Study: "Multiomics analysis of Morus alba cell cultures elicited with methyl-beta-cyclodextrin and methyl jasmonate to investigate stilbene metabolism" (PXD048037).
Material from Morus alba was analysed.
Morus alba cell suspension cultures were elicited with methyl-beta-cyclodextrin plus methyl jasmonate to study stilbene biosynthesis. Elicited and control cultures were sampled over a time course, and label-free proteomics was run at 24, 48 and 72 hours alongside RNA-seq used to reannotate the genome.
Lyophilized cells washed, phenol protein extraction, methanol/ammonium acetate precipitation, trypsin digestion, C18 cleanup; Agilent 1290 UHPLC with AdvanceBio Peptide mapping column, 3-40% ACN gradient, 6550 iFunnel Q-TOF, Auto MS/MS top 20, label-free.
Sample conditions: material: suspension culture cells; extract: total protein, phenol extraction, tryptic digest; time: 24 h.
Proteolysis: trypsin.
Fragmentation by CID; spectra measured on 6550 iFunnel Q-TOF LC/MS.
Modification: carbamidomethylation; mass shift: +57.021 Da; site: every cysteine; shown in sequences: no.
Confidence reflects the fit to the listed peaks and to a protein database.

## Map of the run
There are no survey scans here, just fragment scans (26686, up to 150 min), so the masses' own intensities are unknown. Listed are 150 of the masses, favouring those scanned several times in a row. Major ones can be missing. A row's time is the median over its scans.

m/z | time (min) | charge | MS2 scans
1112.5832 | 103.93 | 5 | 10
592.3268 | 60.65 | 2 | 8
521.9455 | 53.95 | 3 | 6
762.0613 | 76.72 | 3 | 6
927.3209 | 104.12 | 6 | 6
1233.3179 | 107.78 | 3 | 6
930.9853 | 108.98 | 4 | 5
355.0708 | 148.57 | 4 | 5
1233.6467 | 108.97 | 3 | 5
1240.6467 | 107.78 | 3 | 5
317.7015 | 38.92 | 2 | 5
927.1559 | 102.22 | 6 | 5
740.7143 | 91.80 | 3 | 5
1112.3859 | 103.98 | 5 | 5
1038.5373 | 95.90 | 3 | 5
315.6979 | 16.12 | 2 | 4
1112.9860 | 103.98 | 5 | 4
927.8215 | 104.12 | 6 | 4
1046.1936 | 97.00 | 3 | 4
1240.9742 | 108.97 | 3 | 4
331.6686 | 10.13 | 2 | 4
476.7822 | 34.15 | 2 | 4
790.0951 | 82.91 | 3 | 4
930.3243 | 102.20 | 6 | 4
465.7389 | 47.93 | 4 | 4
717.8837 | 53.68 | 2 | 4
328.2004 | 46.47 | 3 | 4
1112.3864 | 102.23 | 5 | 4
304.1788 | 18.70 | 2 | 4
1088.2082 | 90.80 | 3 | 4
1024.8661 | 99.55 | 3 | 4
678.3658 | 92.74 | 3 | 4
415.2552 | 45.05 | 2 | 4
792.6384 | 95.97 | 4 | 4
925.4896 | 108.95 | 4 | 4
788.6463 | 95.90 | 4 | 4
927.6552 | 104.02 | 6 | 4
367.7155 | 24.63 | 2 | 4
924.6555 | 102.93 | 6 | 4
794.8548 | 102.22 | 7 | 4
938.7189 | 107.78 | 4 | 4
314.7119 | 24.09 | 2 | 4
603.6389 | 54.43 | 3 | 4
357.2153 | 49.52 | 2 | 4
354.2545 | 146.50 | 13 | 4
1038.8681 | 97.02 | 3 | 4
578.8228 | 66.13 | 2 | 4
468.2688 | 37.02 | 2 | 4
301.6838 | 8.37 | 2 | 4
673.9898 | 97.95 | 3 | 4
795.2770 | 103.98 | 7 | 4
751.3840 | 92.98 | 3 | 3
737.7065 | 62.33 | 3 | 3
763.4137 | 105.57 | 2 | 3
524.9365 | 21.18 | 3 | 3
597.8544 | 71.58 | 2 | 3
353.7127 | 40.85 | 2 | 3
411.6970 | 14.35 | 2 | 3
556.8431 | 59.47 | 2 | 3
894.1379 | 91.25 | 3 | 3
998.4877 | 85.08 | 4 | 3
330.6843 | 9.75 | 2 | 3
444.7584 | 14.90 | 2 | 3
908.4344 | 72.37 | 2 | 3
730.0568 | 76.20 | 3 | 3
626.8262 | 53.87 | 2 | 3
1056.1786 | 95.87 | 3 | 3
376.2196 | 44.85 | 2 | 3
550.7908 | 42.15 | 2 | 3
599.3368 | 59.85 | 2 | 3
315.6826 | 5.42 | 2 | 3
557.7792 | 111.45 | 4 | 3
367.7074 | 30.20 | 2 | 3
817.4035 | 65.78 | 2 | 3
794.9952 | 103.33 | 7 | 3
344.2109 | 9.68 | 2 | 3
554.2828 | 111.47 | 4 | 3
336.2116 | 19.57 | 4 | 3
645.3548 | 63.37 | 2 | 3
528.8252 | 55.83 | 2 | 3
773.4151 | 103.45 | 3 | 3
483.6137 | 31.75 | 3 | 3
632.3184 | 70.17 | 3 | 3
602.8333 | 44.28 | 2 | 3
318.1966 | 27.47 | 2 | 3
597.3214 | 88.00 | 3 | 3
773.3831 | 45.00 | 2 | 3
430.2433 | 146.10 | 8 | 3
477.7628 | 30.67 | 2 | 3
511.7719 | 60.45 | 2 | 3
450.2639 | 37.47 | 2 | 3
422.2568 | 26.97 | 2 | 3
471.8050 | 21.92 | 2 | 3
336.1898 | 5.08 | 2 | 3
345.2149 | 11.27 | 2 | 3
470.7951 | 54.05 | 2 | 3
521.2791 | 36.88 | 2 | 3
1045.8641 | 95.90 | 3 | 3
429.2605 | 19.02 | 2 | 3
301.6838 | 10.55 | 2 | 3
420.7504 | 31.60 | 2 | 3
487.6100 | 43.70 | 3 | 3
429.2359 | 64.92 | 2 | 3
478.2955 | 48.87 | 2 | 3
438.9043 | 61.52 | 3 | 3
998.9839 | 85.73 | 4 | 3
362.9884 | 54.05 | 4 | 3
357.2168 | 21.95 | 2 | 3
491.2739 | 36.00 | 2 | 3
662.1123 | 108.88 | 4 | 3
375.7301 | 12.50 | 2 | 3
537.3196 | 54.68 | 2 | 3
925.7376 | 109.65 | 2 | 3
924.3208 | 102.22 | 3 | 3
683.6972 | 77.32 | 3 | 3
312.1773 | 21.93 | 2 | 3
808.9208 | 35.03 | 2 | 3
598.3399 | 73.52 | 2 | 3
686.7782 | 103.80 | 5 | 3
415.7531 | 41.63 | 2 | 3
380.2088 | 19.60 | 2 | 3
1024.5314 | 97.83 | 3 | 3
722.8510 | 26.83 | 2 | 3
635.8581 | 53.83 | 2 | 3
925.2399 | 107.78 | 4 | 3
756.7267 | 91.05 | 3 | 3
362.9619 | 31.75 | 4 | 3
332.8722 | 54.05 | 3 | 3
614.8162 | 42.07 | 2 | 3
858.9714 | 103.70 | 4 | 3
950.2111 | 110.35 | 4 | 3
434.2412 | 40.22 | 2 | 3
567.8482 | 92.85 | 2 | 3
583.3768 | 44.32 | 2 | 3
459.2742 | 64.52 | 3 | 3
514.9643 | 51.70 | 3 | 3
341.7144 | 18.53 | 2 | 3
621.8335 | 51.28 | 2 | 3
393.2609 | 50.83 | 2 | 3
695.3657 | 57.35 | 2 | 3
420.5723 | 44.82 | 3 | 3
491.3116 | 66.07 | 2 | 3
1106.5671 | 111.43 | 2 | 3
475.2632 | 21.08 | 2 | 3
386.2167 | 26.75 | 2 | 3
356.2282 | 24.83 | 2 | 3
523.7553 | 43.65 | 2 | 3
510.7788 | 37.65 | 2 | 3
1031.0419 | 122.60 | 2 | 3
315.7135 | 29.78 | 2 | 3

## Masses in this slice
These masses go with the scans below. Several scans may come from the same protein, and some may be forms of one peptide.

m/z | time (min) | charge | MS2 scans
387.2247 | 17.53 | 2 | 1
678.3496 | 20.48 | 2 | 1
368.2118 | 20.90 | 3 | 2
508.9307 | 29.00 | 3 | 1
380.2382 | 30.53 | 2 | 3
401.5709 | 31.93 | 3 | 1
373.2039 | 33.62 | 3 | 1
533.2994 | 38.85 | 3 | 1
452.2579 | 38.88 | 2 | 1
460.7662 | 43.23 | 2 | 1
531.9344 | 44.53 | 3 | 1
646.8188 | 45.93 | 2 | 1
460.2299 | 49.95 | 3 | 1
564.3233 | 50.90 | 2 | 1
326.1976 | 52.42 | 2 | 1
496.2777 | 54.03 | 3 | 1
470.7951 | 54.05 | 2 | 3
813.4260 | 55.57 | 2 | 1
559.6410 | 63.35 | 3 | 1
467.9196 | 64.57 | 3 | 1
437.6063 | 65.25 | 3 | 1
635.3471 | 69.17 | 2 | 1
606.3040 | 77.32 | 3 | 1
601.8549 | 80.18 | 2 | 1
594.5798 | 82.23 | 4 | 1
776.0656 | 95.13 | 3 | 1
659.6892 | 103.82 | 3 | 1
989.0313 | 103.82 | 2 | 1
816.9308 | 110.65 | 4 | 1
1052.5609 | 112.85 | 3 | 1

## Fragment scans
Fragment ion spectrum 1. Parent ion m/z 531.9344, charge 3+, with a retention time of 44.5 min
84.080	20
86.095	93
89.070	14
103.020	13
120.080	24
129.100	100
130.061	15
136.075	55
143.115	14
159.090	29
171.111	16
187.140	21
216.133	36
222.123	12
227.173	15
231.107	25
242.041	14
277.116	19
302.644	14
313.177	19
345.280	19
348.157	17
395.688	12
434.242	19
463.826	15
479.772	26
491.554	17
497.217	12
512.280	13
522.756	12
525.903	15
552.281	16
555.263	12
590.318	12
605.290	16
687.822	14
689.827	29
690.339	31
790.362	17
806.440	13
Best candidate: SKFEAAGIWYEHR
Confidence in the match: good, 90%
Fragment matches: y4^2 at 302.644; y5 at 790.362; y5^2 at 395.688; y11^2 at 689.827; b2 at 216.133; int(FEA) at 348.157; K-17 immonium at 84.080; L/I immonium at 86.095; F immonium at 120.080; Y immonium at 136.075; W immonium at 159.090

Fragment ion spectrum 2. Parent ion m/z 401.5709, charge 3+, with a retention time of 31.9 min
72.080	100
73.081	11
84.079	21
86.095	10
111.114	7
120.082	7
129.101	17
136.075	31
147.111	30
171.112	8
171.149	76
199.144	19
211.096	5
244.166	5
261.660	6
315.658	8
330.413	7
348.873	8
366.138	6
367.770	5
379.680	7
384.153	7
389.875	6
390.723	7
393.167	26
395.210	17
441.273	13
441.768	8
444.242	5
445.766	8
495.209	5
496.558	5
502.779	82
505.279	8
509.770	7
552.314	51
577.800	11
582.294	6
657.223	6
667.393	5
Best candidate: VVDRPNVYIK
Confidence in the match: good, 90%
Fragment matches: y1 at 147.111; y8^2 at 502.779; y9^2 at 552.314; b2 at 199.144; b7^2 at 390.723; y1-18 at 129.101; a2 at 171.149; V immonium at 72.080; L/I immonium at 86.095; Y immonium at 136.075; V immonium iso1 at 73.081

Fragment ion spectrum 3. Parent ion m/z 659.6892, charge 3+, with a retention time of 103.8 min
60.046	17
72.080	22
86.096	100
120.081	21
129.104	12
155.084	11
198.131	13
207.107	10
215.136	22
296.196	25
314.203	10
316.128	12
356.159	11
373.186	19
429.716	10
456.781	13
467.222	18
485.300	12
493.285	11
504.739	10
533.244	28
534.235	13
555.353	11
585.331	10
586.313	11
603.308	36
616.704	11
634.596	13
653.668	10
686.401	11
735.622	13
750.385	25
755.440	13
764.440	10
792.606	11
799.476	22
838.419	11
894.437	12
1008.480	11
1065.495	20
Best candidate: LTVIQMLLGGGGSFSTGGPGK
Confidence in the match: firm, 99%
Fragment matches: y7 at 603.308; y8 at 750.385; y10 at 894.437; y12 at 1008.480; y12^2 at 504.739; y13 at 1065.495; y13^2 at 533.244; b2 at 215.136; b3 at 314.203; b5 at 555.353; b6 at 686.401; b7 at 799.476; y11-18^2 at 467.222; b3-18 at 296.196; S immonium at 60.046; V immonium at 72.080; L/I immonium at 86.096; F immonium at 120.081

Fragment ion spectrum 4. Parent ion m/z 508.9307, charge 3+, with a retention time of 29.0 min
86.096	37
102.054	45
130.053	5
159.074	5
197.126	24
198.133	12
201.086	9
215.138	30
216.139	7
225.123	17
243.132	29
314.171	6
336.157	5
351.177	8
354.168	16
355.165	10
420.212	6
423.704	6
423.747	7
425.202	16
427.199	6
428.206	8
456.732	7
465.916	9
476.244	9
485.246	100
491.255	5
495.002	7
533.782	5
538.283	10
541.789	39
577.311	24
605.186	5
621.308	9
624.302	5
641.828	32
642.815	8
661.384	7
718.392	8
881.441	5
Best candidate: EIEAIGGHVQASASR
Confidence in the match: firm, 99%
Fragment matches: y4 at 420.212; y5 at 491.255; y7 at 718.392; y9^2 at 456.732; y10^2 at 485.246; y11^2 at 541.789; y12^2 at 577.311; y13^2 at 641.828; y14^3 at 465.916; b2 at 243.132; y7-17^2 at 351.177; y10-18^2 at 476.244; b2-18 at 225.123; b3-18 at 354.168; b4-18 at 425.202; b5-18 at 538.283; a1 at 102.054; a2 at 215.138; int(EA) at 201.086; int(IEA) at 314.171; L/I immonium at 86.096; a2 iso1 at 216.139

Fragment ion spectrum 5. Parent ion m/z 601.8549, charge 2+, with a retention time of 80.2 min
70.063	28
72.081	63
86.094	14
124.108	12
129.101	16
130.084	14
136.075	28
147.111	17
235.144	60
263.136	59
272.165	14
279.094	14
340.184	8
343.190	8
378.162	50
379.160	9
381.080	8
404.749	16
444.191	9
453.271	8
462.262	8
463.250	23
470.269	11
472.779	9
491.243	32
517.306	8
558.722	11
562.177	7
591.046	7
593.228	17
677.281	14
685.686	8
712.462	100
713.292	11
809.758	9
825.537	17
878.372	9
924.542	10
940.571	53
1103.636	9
Best candidate: VYDIPIELLK
Confidence in the match: firm, 99%
Fragment matches: y1 at 147.111; y6 at 712.462; y7 at 825.537; y8 at 940.571; y9 at 1103.636; b2 at 263.136; b3 at 378.162; b4 at 491.243; y1-18 at 129.101; y1-17 at 130.084; a2 at 235.144; a4 at 463.250; int(YD) at 279.094; int(PIE) at 340.184; P immonium at 70.063; V immonium at 72.081; L/I immonium at 86.094; Y immonium at 136.075

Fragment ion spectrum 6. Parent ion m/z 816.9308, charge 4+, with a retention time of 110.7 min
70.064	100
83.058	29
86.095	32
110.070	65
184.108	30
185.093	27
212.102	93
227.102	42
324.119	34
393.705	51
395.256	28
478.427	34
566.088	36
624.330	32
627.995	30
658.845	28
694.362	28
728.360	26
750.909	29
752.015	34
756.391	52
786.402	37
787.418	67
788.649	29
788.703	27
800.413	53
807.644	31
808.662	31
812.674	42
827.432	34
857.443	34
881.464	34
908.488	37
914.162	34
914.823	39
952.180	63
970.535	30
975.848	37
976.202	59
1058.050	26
Best candidate: unassigned

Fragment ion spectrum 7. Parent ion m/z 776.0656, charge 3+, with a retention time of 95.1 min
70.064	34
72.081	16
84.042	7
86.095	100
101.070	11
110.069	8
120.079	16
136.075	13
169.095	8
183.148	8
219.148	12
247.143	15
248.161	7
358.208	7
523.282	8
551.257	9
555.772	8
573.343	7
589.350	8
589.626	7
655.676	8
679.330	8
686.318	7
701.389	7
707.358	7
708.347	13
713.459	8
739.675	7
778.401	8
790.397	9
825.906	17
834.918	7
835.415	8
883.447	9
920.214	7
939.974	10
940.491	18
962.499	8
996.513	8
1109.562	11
Best candidate: VFAGVVQLGSYQPAMPFMEVR
Confidence in the match: tentative, 60%
Could also be: anything else - tentative, 40%
Fragment matches: y6 at 778.401; b2 at 247.143; b6 at 573.343; b7 at 701.389; a2 at 219.148; P immonium at 70.064; V immonium at 72.081; L/I immonium at 86.095; Q immonium at 101.070; F immonium at 120.079; Y immonium at 136.075

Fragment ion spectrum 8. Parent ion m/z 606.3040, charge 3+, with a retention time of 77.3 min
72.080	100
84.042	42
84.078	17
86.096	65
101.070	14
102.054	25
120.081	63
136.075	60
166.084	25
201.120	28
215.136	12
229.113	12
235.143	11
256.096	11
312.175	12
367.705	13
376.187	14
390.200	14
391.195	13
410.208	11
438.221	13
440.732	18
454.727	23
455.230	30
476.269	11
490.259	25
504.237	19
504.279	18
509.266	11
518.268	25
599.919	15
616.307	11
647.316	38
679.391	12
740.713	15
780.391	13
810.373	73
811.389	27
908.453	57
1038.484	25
Best candidate: FKDIFQEVYEANWK
Confidence in the match: firm, 99%
Fragment matches: y4 at 518.268; y5 at 647.316; y6 at 810.373; y7^2 at 455.230; y8 at 1038.484; b3 at 391.195; b4 at 504.279; b7 at 908.453; b7^2 at 454.727; int(DIF) at 376.187; V immonium at 72.080; L/I immonium at 86.096; Q immonium at 101.070; E immonium at 102.054; F immonium at 120.081; Y immonium at 136.075

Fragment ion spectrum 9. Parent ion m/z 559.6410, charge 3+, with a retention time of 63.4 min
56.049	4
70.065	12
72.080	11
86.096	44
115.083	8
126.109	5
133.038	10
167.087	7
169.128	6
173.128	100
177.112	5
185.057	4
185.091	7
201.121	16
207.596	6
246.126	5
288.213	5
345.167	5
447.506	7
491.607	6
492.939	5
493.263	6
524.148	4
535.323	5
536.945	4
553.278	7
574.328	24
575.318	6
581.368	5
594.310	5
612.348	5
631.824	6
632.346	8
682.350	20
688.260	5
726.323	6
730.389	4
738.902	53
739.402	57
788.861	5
Best candidate: SILTDPSLDKEFIAK
Confidence in the match: good, 90%
Fragment matches: y10^2 at 574.328; y11^2 at 631.824; y12^2 at 682.350; y13^2 at 738.902; b2 at 201.121; b13^2 at 730.389; a2 at 173.128; int(PS) at 185.091; P immonium at 70.065; L/I immonium at 86.096; y13^2 iso1 at 739.402

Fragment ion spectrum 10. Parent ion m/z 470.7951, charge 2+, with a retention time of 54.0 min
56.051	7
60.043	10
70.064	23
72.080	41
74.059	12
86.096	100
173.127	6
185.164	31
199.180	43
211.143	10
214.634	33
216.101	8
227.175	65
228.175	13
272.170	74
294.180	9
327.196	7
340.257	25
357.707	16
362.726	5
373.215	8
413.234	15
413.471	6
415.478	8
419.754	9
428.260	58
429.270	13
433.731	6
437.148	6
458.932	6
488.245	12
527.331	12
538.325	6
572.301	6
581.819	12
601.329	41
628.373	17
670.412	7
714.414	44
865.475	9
Best candidate: LLILTDPR
Confidence in the match: firm, 98%
Fragment matches: y2 at 272.170; y4 at 488.245; y5 at 601.329; y6 at 714.414; y6^2 at 357.707; b2 at 227.175; b3 at 340.257; a2 at 199.180; P immonium at 70.064; T immonium at 74.059; L/I immonium at 86.096
Likely also present: VLNTGSPITVPVGR, 3+, precursor 470.61. Ions: y4 at 428.260; y5 at 527.331; b6 at 572.301; y6 at 628.373

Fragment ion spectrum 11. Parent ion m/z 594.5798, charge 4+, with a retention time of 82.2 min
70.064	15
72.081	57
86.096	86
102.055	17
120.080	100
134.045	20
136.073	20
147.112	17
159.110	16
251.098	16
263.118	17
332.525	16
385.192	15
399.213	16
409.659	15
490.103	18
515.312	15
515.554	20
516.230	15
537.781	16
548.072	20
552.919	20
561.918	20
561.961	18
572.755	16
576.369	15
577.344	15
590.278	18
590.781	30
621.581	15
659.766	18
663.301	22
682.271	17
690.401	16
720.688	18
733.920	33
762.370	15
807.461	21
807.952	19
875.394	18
Best candidate: KEEEFVFSDIAERPIPSLLR
Confidence in the match: good, 90%
Fragment matches: y12^2 at 690.401; y13^2 at 733.920; y14^2 at 807.461; b4 at 516.230; b5 at 663.301; b6 at 762.370; P immonium at 70.064; V immonium at 72.081; L/I immonium at 86.096; E immonium at 102.055; F immonium at 120.080

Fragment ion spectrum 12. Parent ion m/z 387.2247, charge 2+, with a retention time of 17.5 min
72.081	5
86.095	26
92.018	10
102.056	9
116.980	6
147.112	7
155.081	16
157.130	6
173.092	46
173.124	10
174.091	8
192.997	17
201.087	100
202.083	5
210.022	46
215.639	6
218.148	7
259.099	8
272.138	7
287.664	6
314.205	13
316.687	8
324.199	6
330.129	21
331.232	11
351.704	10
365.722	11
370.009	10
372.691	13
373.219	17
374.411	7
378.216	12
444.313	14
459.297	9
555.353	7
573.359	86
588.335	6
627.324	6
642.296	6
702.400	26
Best candidate: AEEIIAK
Confidence in the match: firm, 99%
Fragment matches: y1 at 147.112; y2 at 218.148; y3 at 331.232; y4 at 444.313; y5 at 573.359; y6 at 702.400; y6^2 at 351.704; b2 at 201.087; b3 at 330.129; y3-17 at 314.205; y5-18 at 555.353; a2 at 173.092; parent-18^2 at 378.216; L/I immonium at 86.095; E immonium at 102.056

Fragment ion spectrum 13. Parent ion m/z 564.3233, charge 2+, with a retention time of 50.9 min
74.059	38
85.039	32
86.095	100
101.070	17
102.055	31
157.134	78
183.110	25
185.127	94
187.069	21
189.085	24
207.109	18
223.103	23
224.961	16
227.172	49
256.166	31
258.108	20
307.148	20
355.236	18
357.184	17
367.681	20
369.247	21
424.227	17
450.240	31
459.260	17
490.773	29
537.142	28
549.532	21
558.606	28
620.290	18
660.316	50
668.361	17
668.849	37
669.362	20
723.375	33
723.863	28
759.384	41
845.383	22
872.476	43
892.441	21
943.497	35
Best candidate: IAALVNNAWR
Confidence in the match: fair, 65%
Could also be: anything else - speculative, 35%
Fragment matches: y5 at 660.316; y6 at 759.384; y7 at 872.476; y8 at 943.497; b2 at 185.127; b3 at 256.166; b4 at 369.247; a2 at 157.134; L/I immonium at 86.095

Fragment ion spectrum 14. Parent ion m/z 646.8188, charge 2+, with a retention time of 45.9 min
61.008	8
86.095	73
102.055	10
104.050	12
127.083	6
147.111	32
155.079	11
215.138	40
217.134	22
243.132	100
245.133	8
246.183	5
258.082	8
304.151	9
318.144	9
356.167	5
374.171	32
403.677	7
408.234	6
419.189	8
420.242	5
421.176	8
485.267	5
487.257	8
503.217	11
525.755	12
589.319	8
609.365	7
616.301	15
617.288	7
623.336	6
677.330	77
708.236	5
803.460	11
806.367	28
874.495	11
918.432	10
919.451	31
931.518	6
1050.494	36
Best candidate: LEMLEPCSSVK
Confidence in the match: firm, 99%
Fragment matches: y1 at 147.111; y2 at 246.183; y4 at 420.242; y6 at 677.330; y7 at 806.367; y8 at 919.451; y9 at 1050.494; y9^2 at 525.755; b2 at 243.132; b3 at 374.171; b4 at 487.257; b5 at 616.301; b3-18 at 356.167; a2 at 215.138; int(ML-28) at 217.134; int(ML) at 245.133; int(EMLE) at 503.217; L/I immonium at 86.095; E immonium at 102.055; M immonium at 104.050
Likely also present: GPYTATIVSVER, 2+, precursor 646.84. Ions: b3 at 318.144; b4 at 419.189; y7 at 803.460; y8 at 874.495

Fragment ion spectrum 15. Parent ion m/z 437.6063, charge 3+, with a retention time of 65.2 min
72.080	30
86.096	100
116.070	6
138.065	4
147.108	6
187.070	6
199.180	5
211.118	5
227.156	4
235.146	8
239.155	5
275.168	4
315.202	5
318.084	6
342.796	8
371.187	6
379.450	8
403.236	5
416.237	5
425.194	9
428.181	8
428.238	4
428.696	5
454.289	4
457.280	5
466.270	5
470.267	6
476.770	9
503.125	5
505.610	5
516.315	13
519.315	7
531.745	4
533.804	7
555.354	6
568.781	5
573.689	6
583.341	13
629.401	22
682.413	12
Best candidate: LVEGALVLIQQK
Confidence in the match: firm, 99%
Fragment matches: y2 at 275.168; y3 at 403.236; y4 at 516.315; y5 at 629.401; y5^2 at 315.202; b5 at 470.267; b6 at 583.341; b7 at 682.413; a6 at 555.354; int(EG) at 187.070; V immonium at 72.080; L/I immonium at 86.096

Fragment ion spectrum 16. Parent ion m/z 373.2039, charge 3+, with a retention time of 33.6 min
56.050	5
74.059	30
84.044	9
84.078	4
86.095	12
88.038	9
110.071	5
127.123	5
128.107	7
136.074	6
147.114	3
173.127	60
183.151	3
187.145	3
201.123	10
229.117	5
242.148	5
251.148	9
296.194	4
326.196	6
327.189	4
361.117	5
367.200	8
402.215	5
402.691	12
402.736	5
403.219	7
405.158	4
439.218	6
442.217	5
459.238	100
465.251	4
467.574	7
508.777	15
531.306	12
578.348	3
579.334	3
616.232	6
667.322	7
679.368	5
Best candidate: TVLHDLYEK
Confidence in the match: firm, 98%
Fragment matches: y1 at 147.114; y1^2 at 74.059; y3 at 439.218; y5 at 667.322; y6^2 at 402.691; y7^2 at 459.238; y8^2 at 508.777; b2 at 201.123; b6 at 679.368; b3-18 at 296.194; a2 at 173.127; parent-18^3 at 367.200; int(DL) at 229.117; int(LH) at 251.148; E-18 immonium at 84.044; L/I immonium at 86.095; D immonium at 88.038; H immonium at 110.071; Y immonium at 136.074

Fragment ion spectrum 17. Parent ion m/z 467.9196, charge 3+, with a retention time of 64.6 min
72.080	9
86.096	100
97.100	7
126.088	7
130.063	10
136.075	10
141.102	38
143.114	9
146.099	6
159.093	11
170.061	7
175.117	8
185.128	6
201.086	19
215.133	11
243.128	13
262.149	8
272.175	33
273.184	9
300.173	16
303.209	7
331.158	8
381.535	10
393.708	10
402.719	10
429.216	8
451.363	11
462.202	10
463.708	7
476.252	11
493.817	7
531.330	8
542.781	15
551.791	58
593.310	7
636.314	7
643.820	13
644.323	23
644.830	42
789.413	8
Best candidate: LWEALEELDRK
Confidence in the match: firm, 99%
Fragment matches: y2 at 303.209; y4 at 531.330; y6 at 789.413; y9^2 at 551.791; y10^2 at 644.830; b2 at 300.173; b3 at 429.216; y9-18^2 at 542.781; y10-17^2 at 636.314; a2 at 272.175; int(AL) at 185.128; int(EA) at 201.086; L/I immonium at 86.096; W immonium at 159.093

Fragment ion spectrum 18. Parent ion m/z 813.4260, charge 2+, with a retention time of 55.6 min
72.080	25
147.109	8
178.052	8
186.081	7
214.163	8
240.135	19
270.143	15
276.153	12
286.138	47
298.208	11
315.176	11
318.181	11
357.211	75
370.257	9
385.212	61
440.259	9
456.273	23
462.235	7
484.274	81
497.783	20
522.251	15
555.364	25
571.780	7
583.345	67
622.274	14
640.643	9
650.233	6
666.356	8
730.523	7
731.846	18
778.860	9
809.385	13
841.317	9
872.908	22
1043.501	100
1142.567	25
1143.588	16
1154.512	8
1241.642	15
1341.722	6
Best candidate: VADVVVPTAAYYTEK
Confidence in the match: good, 90%
Fragment matches: y1 at 147.109; y2 at 276.153; y9 at 1043.501; y9^2 at 522.251; y10 at 1142.567; y10^2 at 571.780; y11 at 1241.642; b3 at 286.138; b4 at 385.212; b5 at 484.274; b6 at 583.345; a4 at 357.211; int(PTA) at 270.143; V immonium at 72.080

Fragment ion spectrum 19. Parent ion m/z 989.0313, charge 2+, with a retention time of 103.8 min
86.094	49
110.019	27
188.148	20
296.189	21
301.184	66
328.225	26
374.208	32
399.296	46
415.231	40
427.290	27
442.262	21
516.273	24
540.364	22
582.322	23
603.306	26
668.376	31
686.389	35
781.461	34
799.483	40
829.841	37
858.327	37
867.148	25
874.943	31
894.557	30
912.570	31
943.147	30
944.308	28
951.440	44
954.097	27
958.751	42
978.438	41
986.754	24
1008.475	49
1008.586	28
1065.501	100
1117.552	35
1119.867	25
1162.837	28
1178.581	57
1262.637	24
The same neutral mass as scan 3, in a different charge state and at about the same time. Recurring here: that scan's b6, b7, y7, y12 and y13.
Best candidate: LTVIQMLLGGGGSFSTGGPGK
Confidence in the match: firm, 98%
Fragment matches: y3 at 301.184; y5 at 415.231; y6 at 516.273; y7 at 603.306; y11 at 951.440; y12 at 1008.475; y13 at 1065.501; y14 at 1178.581; b4 at 427.290; b6 at 686.389; b7 at 799.483; b8 at 912.570; b6-18 at 668.376; b7-18 at 781.461; b8-18 at 894.557; b10-18 at 1008.586; a4 at 399.296; int(TVIQ) at 442.262; L/I immonium at 86.094

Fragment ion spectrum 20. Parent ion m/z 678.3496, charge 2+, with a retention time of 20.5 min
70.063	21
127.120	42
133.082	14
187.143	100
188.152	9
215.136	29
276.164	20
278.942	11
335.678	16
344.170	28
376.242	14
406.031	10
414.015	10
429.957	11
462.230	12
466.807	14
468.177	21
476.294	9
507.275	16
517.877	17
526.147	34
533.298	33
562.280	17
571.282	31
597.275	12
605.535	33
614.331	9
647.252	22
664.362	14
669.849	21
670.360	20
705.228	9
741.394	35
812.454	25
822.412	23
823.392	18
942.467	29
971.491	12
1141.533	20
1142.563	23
Best candidate: TIEAEAAHGTVTR
Confidence in the match: tentative, 60%
Could also be: TLEAEAAHGTVTR - speculative, 30%
Fragment matches under the best match: y2 at 276.164; y5 at 533.298; y6 at 670.360; y6^2 at 335.678; y7 at 741.394; y11 at 1141.533; y11^2 at 571.282; b2 at 215.136; b8 at 823.392; y9-18^2 at 462.230; y11-18^2 at 562.280; b6-18 at 597.275; a2 at 187.143

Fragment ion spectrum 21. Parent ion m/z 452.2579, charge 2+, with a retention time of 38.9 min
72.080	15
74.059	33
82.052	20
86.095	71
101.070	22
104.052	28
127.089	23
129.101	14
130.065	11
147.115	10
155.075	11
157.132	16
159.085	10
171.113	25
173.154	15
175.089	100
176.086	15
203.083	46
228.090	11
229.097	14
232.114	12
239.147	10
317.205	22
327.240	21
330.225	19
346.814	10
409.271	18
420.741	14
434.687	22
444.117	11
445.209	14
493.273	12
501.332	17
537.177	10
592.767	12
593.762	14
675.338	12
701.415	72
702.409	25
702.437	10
Best candidate: AMAELQLK
Confidence in the match: fair, 70%
Could also be: anything else - speculative, 30%
Fragment matches: y1 at 147.115; y4 at 501.332; y6 at 701.415; b2 at 203.083; y1-18 at 129.101; a2 at 175.089; int(MAEL) at 445.209; L/I immonium at 86.095; Q immonium at 101.070; M immonium at 104.052

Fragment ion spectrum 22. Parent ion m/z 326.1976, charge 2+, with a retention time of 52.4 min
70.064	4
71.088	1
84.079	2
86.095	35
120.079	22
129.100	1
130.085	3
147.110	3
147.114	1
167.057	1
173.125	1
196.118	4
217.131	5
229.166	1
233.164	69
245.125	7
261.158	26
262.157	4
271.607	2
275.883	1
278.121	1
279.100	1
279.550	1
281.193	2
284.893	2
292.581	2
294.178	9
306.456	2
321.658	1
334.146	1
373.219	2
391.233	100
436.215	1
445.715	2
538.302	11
Best candidate: unidentified

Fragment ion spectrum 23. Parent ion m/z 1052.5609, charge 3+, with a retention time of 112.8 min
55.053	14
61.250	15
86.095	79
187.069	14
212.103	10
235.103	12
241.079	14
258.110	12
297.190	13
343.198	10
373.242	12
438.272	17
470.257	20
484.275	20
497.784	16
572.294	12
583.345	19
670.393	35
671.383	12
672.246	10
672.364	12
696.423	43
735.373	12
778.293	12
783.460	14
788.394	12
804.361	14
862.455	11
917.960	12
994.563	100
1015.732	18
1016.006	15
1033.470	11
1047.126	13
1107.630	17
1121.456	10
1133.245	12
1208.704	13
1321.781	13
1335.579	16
Best candidate: IVADALISDCSQSVFDLITLPGGIPGAANLK
Confidence in the match: good, 90%
Fragment matches: y7 at 670.393; y11 at 994.563; y11^2 at 497.784; y13 at 1208.704; y14 at 1321.781; b5 at 470.257; b6 at 583.345; b7 at 696.423; b8 at 783.460; int(PGG) at 212.103; int(ADA) at 258.110; L/I immonium at 86.095

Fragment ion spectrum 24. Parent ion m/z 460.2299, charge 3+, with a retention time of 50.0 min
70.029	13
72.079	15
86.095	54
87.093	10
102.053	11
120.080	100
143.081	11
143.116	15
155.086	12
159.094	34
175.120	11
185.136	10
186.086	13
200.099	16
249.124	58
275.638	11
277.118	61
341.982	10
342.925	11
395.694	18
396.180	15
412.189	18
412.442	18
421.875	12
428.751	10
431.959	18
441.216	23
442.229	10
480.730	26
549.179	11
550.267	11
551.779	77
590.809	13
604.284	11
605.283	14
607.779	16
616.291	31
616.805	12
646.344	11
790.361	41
Best candidate: FEAAGIWYEHR
Confidence in the match: good, 90%
Fragment matches: y1 at 175.120; y3 at 441.216; y4 at 604.284; y5 at 790.361; y7^2 at 480.730; y9^2 at 551.779; y10^2 at 616.291; b2 at 277.118; y10-17^2 at 607.779; a2 at 249.124; int(AA) at 143.081; L/I immonium at 86.095; F immonium at 120.080; W immonium at 159.094

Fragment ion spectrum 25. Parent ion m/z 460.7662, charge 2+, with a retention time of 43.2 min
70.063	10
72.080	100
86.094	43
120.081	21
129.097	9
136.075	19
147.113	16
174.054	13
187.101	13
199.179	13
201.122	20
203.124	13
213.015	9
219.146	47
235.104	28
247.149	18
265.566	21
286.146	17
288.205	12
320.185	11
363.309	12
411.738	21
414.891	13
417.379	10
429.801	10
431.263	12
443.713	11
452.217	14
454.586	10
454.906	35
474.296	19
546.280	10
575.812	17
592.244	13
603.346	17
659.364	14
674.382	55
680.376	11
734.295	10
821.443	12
Best candidate: VFAESVLR
Confidence in the match: firm, 98%
Fragment matches: y2 at 288.205; y4 at 474.296; y5 at 603.346; y6 at 674.382; y7 at 821.443; b2 at 247.149; a2 at 219.146; V immonium at 72.080; L/I immonium at 86.094; F immonium at 120.081

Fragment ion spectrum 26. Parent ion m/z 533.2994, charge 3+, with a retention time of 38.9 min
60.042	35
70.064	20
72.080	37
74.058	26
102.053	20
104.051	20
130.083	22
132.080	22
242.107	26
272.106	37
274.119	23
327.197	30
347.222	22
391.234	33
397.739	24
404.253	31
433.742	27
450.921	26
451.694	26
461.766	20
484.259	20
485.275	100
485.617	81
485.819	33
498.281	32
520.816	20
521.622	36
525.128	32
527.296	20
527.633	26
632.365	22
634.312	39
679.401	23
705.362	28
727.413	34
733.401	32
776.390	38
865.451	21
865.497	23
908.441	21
Best candidate: SGPLKPGVETVEGTVK
Confidence in the match: good, 90%
Fragment matches: y1^2 at 74.058; y3 at 347.222; y4 at 404.253; y6 at 632.365; y7 at 733.401; y14^2 at 727.413; y14^3 at 485.275; b3 at 242.107; parent-18^3 at 527.296; parent-17^3 at 527.633; P immonium at 70.064; V immonium at 72.080

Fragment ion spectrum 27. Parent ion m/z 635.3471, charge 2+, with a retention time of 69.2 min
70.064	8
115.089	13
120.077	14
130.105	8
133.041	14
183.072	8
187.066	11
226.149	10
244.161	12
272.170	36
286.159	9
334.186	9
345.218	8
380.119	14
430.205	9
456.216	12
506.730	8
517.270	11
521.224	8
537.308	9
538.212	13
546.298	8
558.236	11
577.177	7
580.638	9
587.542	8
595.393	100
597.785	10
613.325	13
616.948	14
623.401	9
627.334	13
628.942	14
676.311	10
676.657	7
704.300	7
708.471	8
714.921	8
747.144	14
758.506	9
Best candidate: ADGGNFIPIIPR
Confidence in the match: good, 90%
Fragment matches: y2 at 272.170; y5 at 595.393; y6 at 708.471; P immonium at 70.064

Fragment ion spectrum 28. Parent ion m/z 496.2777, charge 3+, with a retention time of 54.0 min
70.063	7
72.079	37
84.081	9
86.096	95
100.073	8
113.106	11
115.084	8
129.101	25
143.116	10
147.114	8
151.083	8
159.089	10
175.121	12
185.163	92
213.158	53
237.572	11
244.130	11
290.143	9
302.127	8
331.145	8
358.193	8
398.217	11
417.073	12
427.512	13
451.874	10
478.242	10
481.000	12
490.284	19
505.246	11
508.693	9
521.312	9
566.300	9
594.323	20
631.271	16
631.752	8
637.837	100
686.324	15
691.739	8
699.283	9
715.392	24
Best candidate: LVSGWTKPICIGR
Confidence in the match: good, 90%
Fragment matches: y1 at 175.121; y4 at 505.246; y6 at 715.392; y6^2 at 358.193; y10^2 at 594.323; y11^2 at 637.837; b2 at 213.158; a2 at 185.163; parent-18^3 at 490.284; int(VSG) at 244.130; int(CIG) at 331.145; P immonium at 70.063; V immonium at 72.079; K-17 immonium at 84.081; L/I immonium at 86.096; W immonium at 159.089

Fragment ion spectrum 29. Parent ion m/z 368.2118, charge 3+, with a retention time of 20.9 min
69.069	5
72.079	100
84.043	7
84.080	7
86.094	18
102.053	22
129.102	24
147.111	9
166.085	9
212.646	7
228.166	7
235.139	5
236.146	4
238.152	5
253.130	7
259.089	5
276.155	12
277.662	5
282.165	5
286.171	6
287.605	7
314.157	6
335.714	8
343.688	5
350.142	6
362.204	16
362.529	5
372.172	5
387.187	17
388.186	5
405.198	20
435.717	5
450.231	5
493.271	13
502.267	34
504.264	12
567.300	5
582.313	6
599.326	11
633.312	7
Best candidate: VKAEKAAEEK
Confidence in the match: speculative, 25%
Could also be: anything else - fair, 75%
Fragment matches: y1 at 147.111; y2 at 276.155; y3 at 405.198; y9^2 at 502.267; b2 at 228.166; y1-18 at 129.102; y3-18 at 387.187; y9-18^2 at 493.271; parent-18^3 at 362.204; parent-17^3 at 362.529; int(EE) at 259.089; V immonium at 72.079; E-18 immonium at 84.043; K-17 immonium at 84.080; E immonium at 102.053

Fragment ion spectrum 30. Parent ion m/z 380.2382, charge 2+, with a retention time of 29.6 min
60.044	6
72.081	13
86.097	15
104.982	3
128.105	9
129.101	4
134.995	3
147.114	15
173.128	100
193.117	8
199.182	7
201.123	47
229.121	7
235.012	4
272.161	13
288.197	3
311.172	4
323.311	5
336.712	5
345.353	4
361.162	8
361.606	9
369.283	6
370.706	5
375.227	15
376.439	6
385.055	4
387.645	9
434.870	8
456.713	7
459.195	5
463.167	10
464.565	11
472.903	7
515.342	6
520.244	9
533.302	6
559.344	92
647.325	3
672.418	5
Best candidate: SLAIVEK
Confidence in the match: good, 90%
Fragment matches: y1 at 147.114; y3 at 375.227; y5 at 559.344; y6 at 672.418; y6^2 at 336.712; b2 at 201.123; b3 at 272.161; y1-18 at 129.101; a1 at 60.044; a2 at 173.128; V immonium at 72.081; L/I immonium at 86.097

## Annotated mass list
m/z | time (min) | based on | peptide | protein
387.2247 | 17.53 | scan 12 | AEEIIAK | Cysteine synthase (W9QVD8)
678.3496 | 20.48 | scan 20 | TIEAEAAHGTVTR (I or L uncertain) | Isocitrate dehydrogenase [NADP] (W9REQ0)
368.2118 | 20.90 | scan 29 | VKAEKAAEEK (only a guess) | 60S ribosomal protein L13a-4 (W9RXW8), if the peptide is right
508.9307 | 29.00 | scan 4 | EIEAIGGHVQASASR | a-MPP
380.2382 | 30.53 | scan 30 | SLAIVEK | DJ-1/PfpI domain-containing protein (W9S9W0)
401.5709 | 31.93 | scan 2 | VVDRPNVYIK | Uncharacterized protein (W9QU78)
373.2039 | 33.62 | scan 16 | TVLHDLYEK | Uncharacterized protein (W9QU78)
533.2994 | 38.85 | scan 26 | SGPLKPGVETVEGTVK | Rubber elongation factor (C9E7B4)
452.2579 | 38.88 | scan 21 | AMAELQLK (uncertain) | Heat shock 70 kDa protein 8 (W9S937), if the peptide is right
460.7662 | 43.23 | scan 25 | VFAESVLR | V-type proton ATPase subunit C (W9RB82)
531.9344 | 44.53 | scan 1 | SKFEAAGIWYEHR | Isocitrate dehydrogenase [NADP] (W9REQ0)
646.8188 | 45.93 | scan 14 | LEMLEPCSSVK | Cysteine synthase (W9QVD8)
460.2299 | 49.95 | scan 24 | FEAAGIWYEHR | Isocitrate dehydrogenase [NADP] (W9REQ0)
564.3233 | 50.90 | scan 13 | IAALVNNAWR (uncertain) | Heat shock 70 kDa protein 8 (W9S937), if the peptide is right
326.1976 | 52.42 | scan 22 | unknown | -
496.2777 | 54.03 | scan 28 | LVSGWTKPICIGR | a variant or close relative of Isocitrate dehydrogenase [NADP] (W9REQ0)
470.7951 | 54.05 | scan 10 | LLILTDPR | Small ribosomal subunit protein uS2 (W9RF52)
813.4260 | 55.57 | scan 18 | VADVVVPTAAYYTEK | Rubber elongation factor (C9E7B4)
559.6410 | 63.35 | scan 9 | SILTDPSLDKEFIAK | Aminopeptidase N (W9QHB9)
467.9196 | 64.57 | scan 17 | LWEALEELDRK | Phosphorylated carbohydrates phosphatase (W9S5E8)
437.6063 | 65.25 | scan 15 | LVEGALVLIQQK | Putative nitronate monooxygenase (W9SAP4)
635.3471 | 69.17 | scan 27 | ADGGNFIPIIPR | Heat shock 70 kDa protein 8 (W9S937)
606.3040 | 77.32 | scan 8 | FKDIFQEVYEANWK | Isocitrate dehydrogenase [NADP] (W9REQ0)
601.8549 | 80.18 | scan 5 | VYDIPIELLK | Rubber elongation factor (C9E7B4)
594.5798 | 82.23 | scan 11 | KEEEFVFSDIAERPIPSLLR | Aminopeptidase N (W9QHB9)
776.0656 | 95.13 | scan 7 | VFAGVVQLGSYQPAMPFMEVR (uncertain) | Heat shock 70 kDa protein 8 (W9S937), if the peptide is right
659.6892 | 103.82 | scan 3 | LTVIQMLLGGGGSFSTGGPGK | a-MPP
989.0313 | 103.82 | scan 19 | LTVIQMLLGGGGSFSTGGPGK | a-MPP
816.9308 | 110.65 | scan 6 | unknown | -
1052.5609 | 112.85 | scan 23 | IVADALISDCSQSVFDLITLPGGIPGAANLK | DJ-1/PfpI domain-containing protein (W9S9W0)

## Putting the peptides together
- Scans 1, 8, 20, 24 and 28: 5 peptides of Isocitrate dehydrogenase [NADP] (L484_007809, W9REQ0, Morus notabilis) or of its close relatives.
- Scans 2 and 16: 2 peptides of Uncharacterized protein (L484_001779, W9QU78, Morus notabilis). These scans cover residues 84-92 and 209-218 of its 447 residues.
- Scans 3, 4 and 19: 2 peptides of Complex III subunit II (a-MPP, Q948V5, Morus alba). These scans cover residues 138-152 and 328-348 of its 506 residues.
- Scans 5, 18 and 26: 3 peptides of Rubber elongation factor (C9E7B4, Morus alba). These scans cover residues 50-65, 75-84 and 185-199 of its 252 residues.
- Scans 9 and 11: 2 peptides of Aminopeptidase N (L484_024255, W9QHB9, Morus notabilis). These scans cover residues 592-611 and 678-692 of its 948 residues.
- Scans 12 and 14: 2 peptides of Cysteine synthase (L484_006184, W9QVD8, Morus notabilis). These scans cover residues 39-49 and 135-141 of its 325 residues.
- Scans 23 and 30: 2 peptides of DJ-1/PfpI domain-containing protein (L484_018673, W9S9W0, Morus notabilis). These scans cover residues 54-84 and 370-376 of its 395 residues.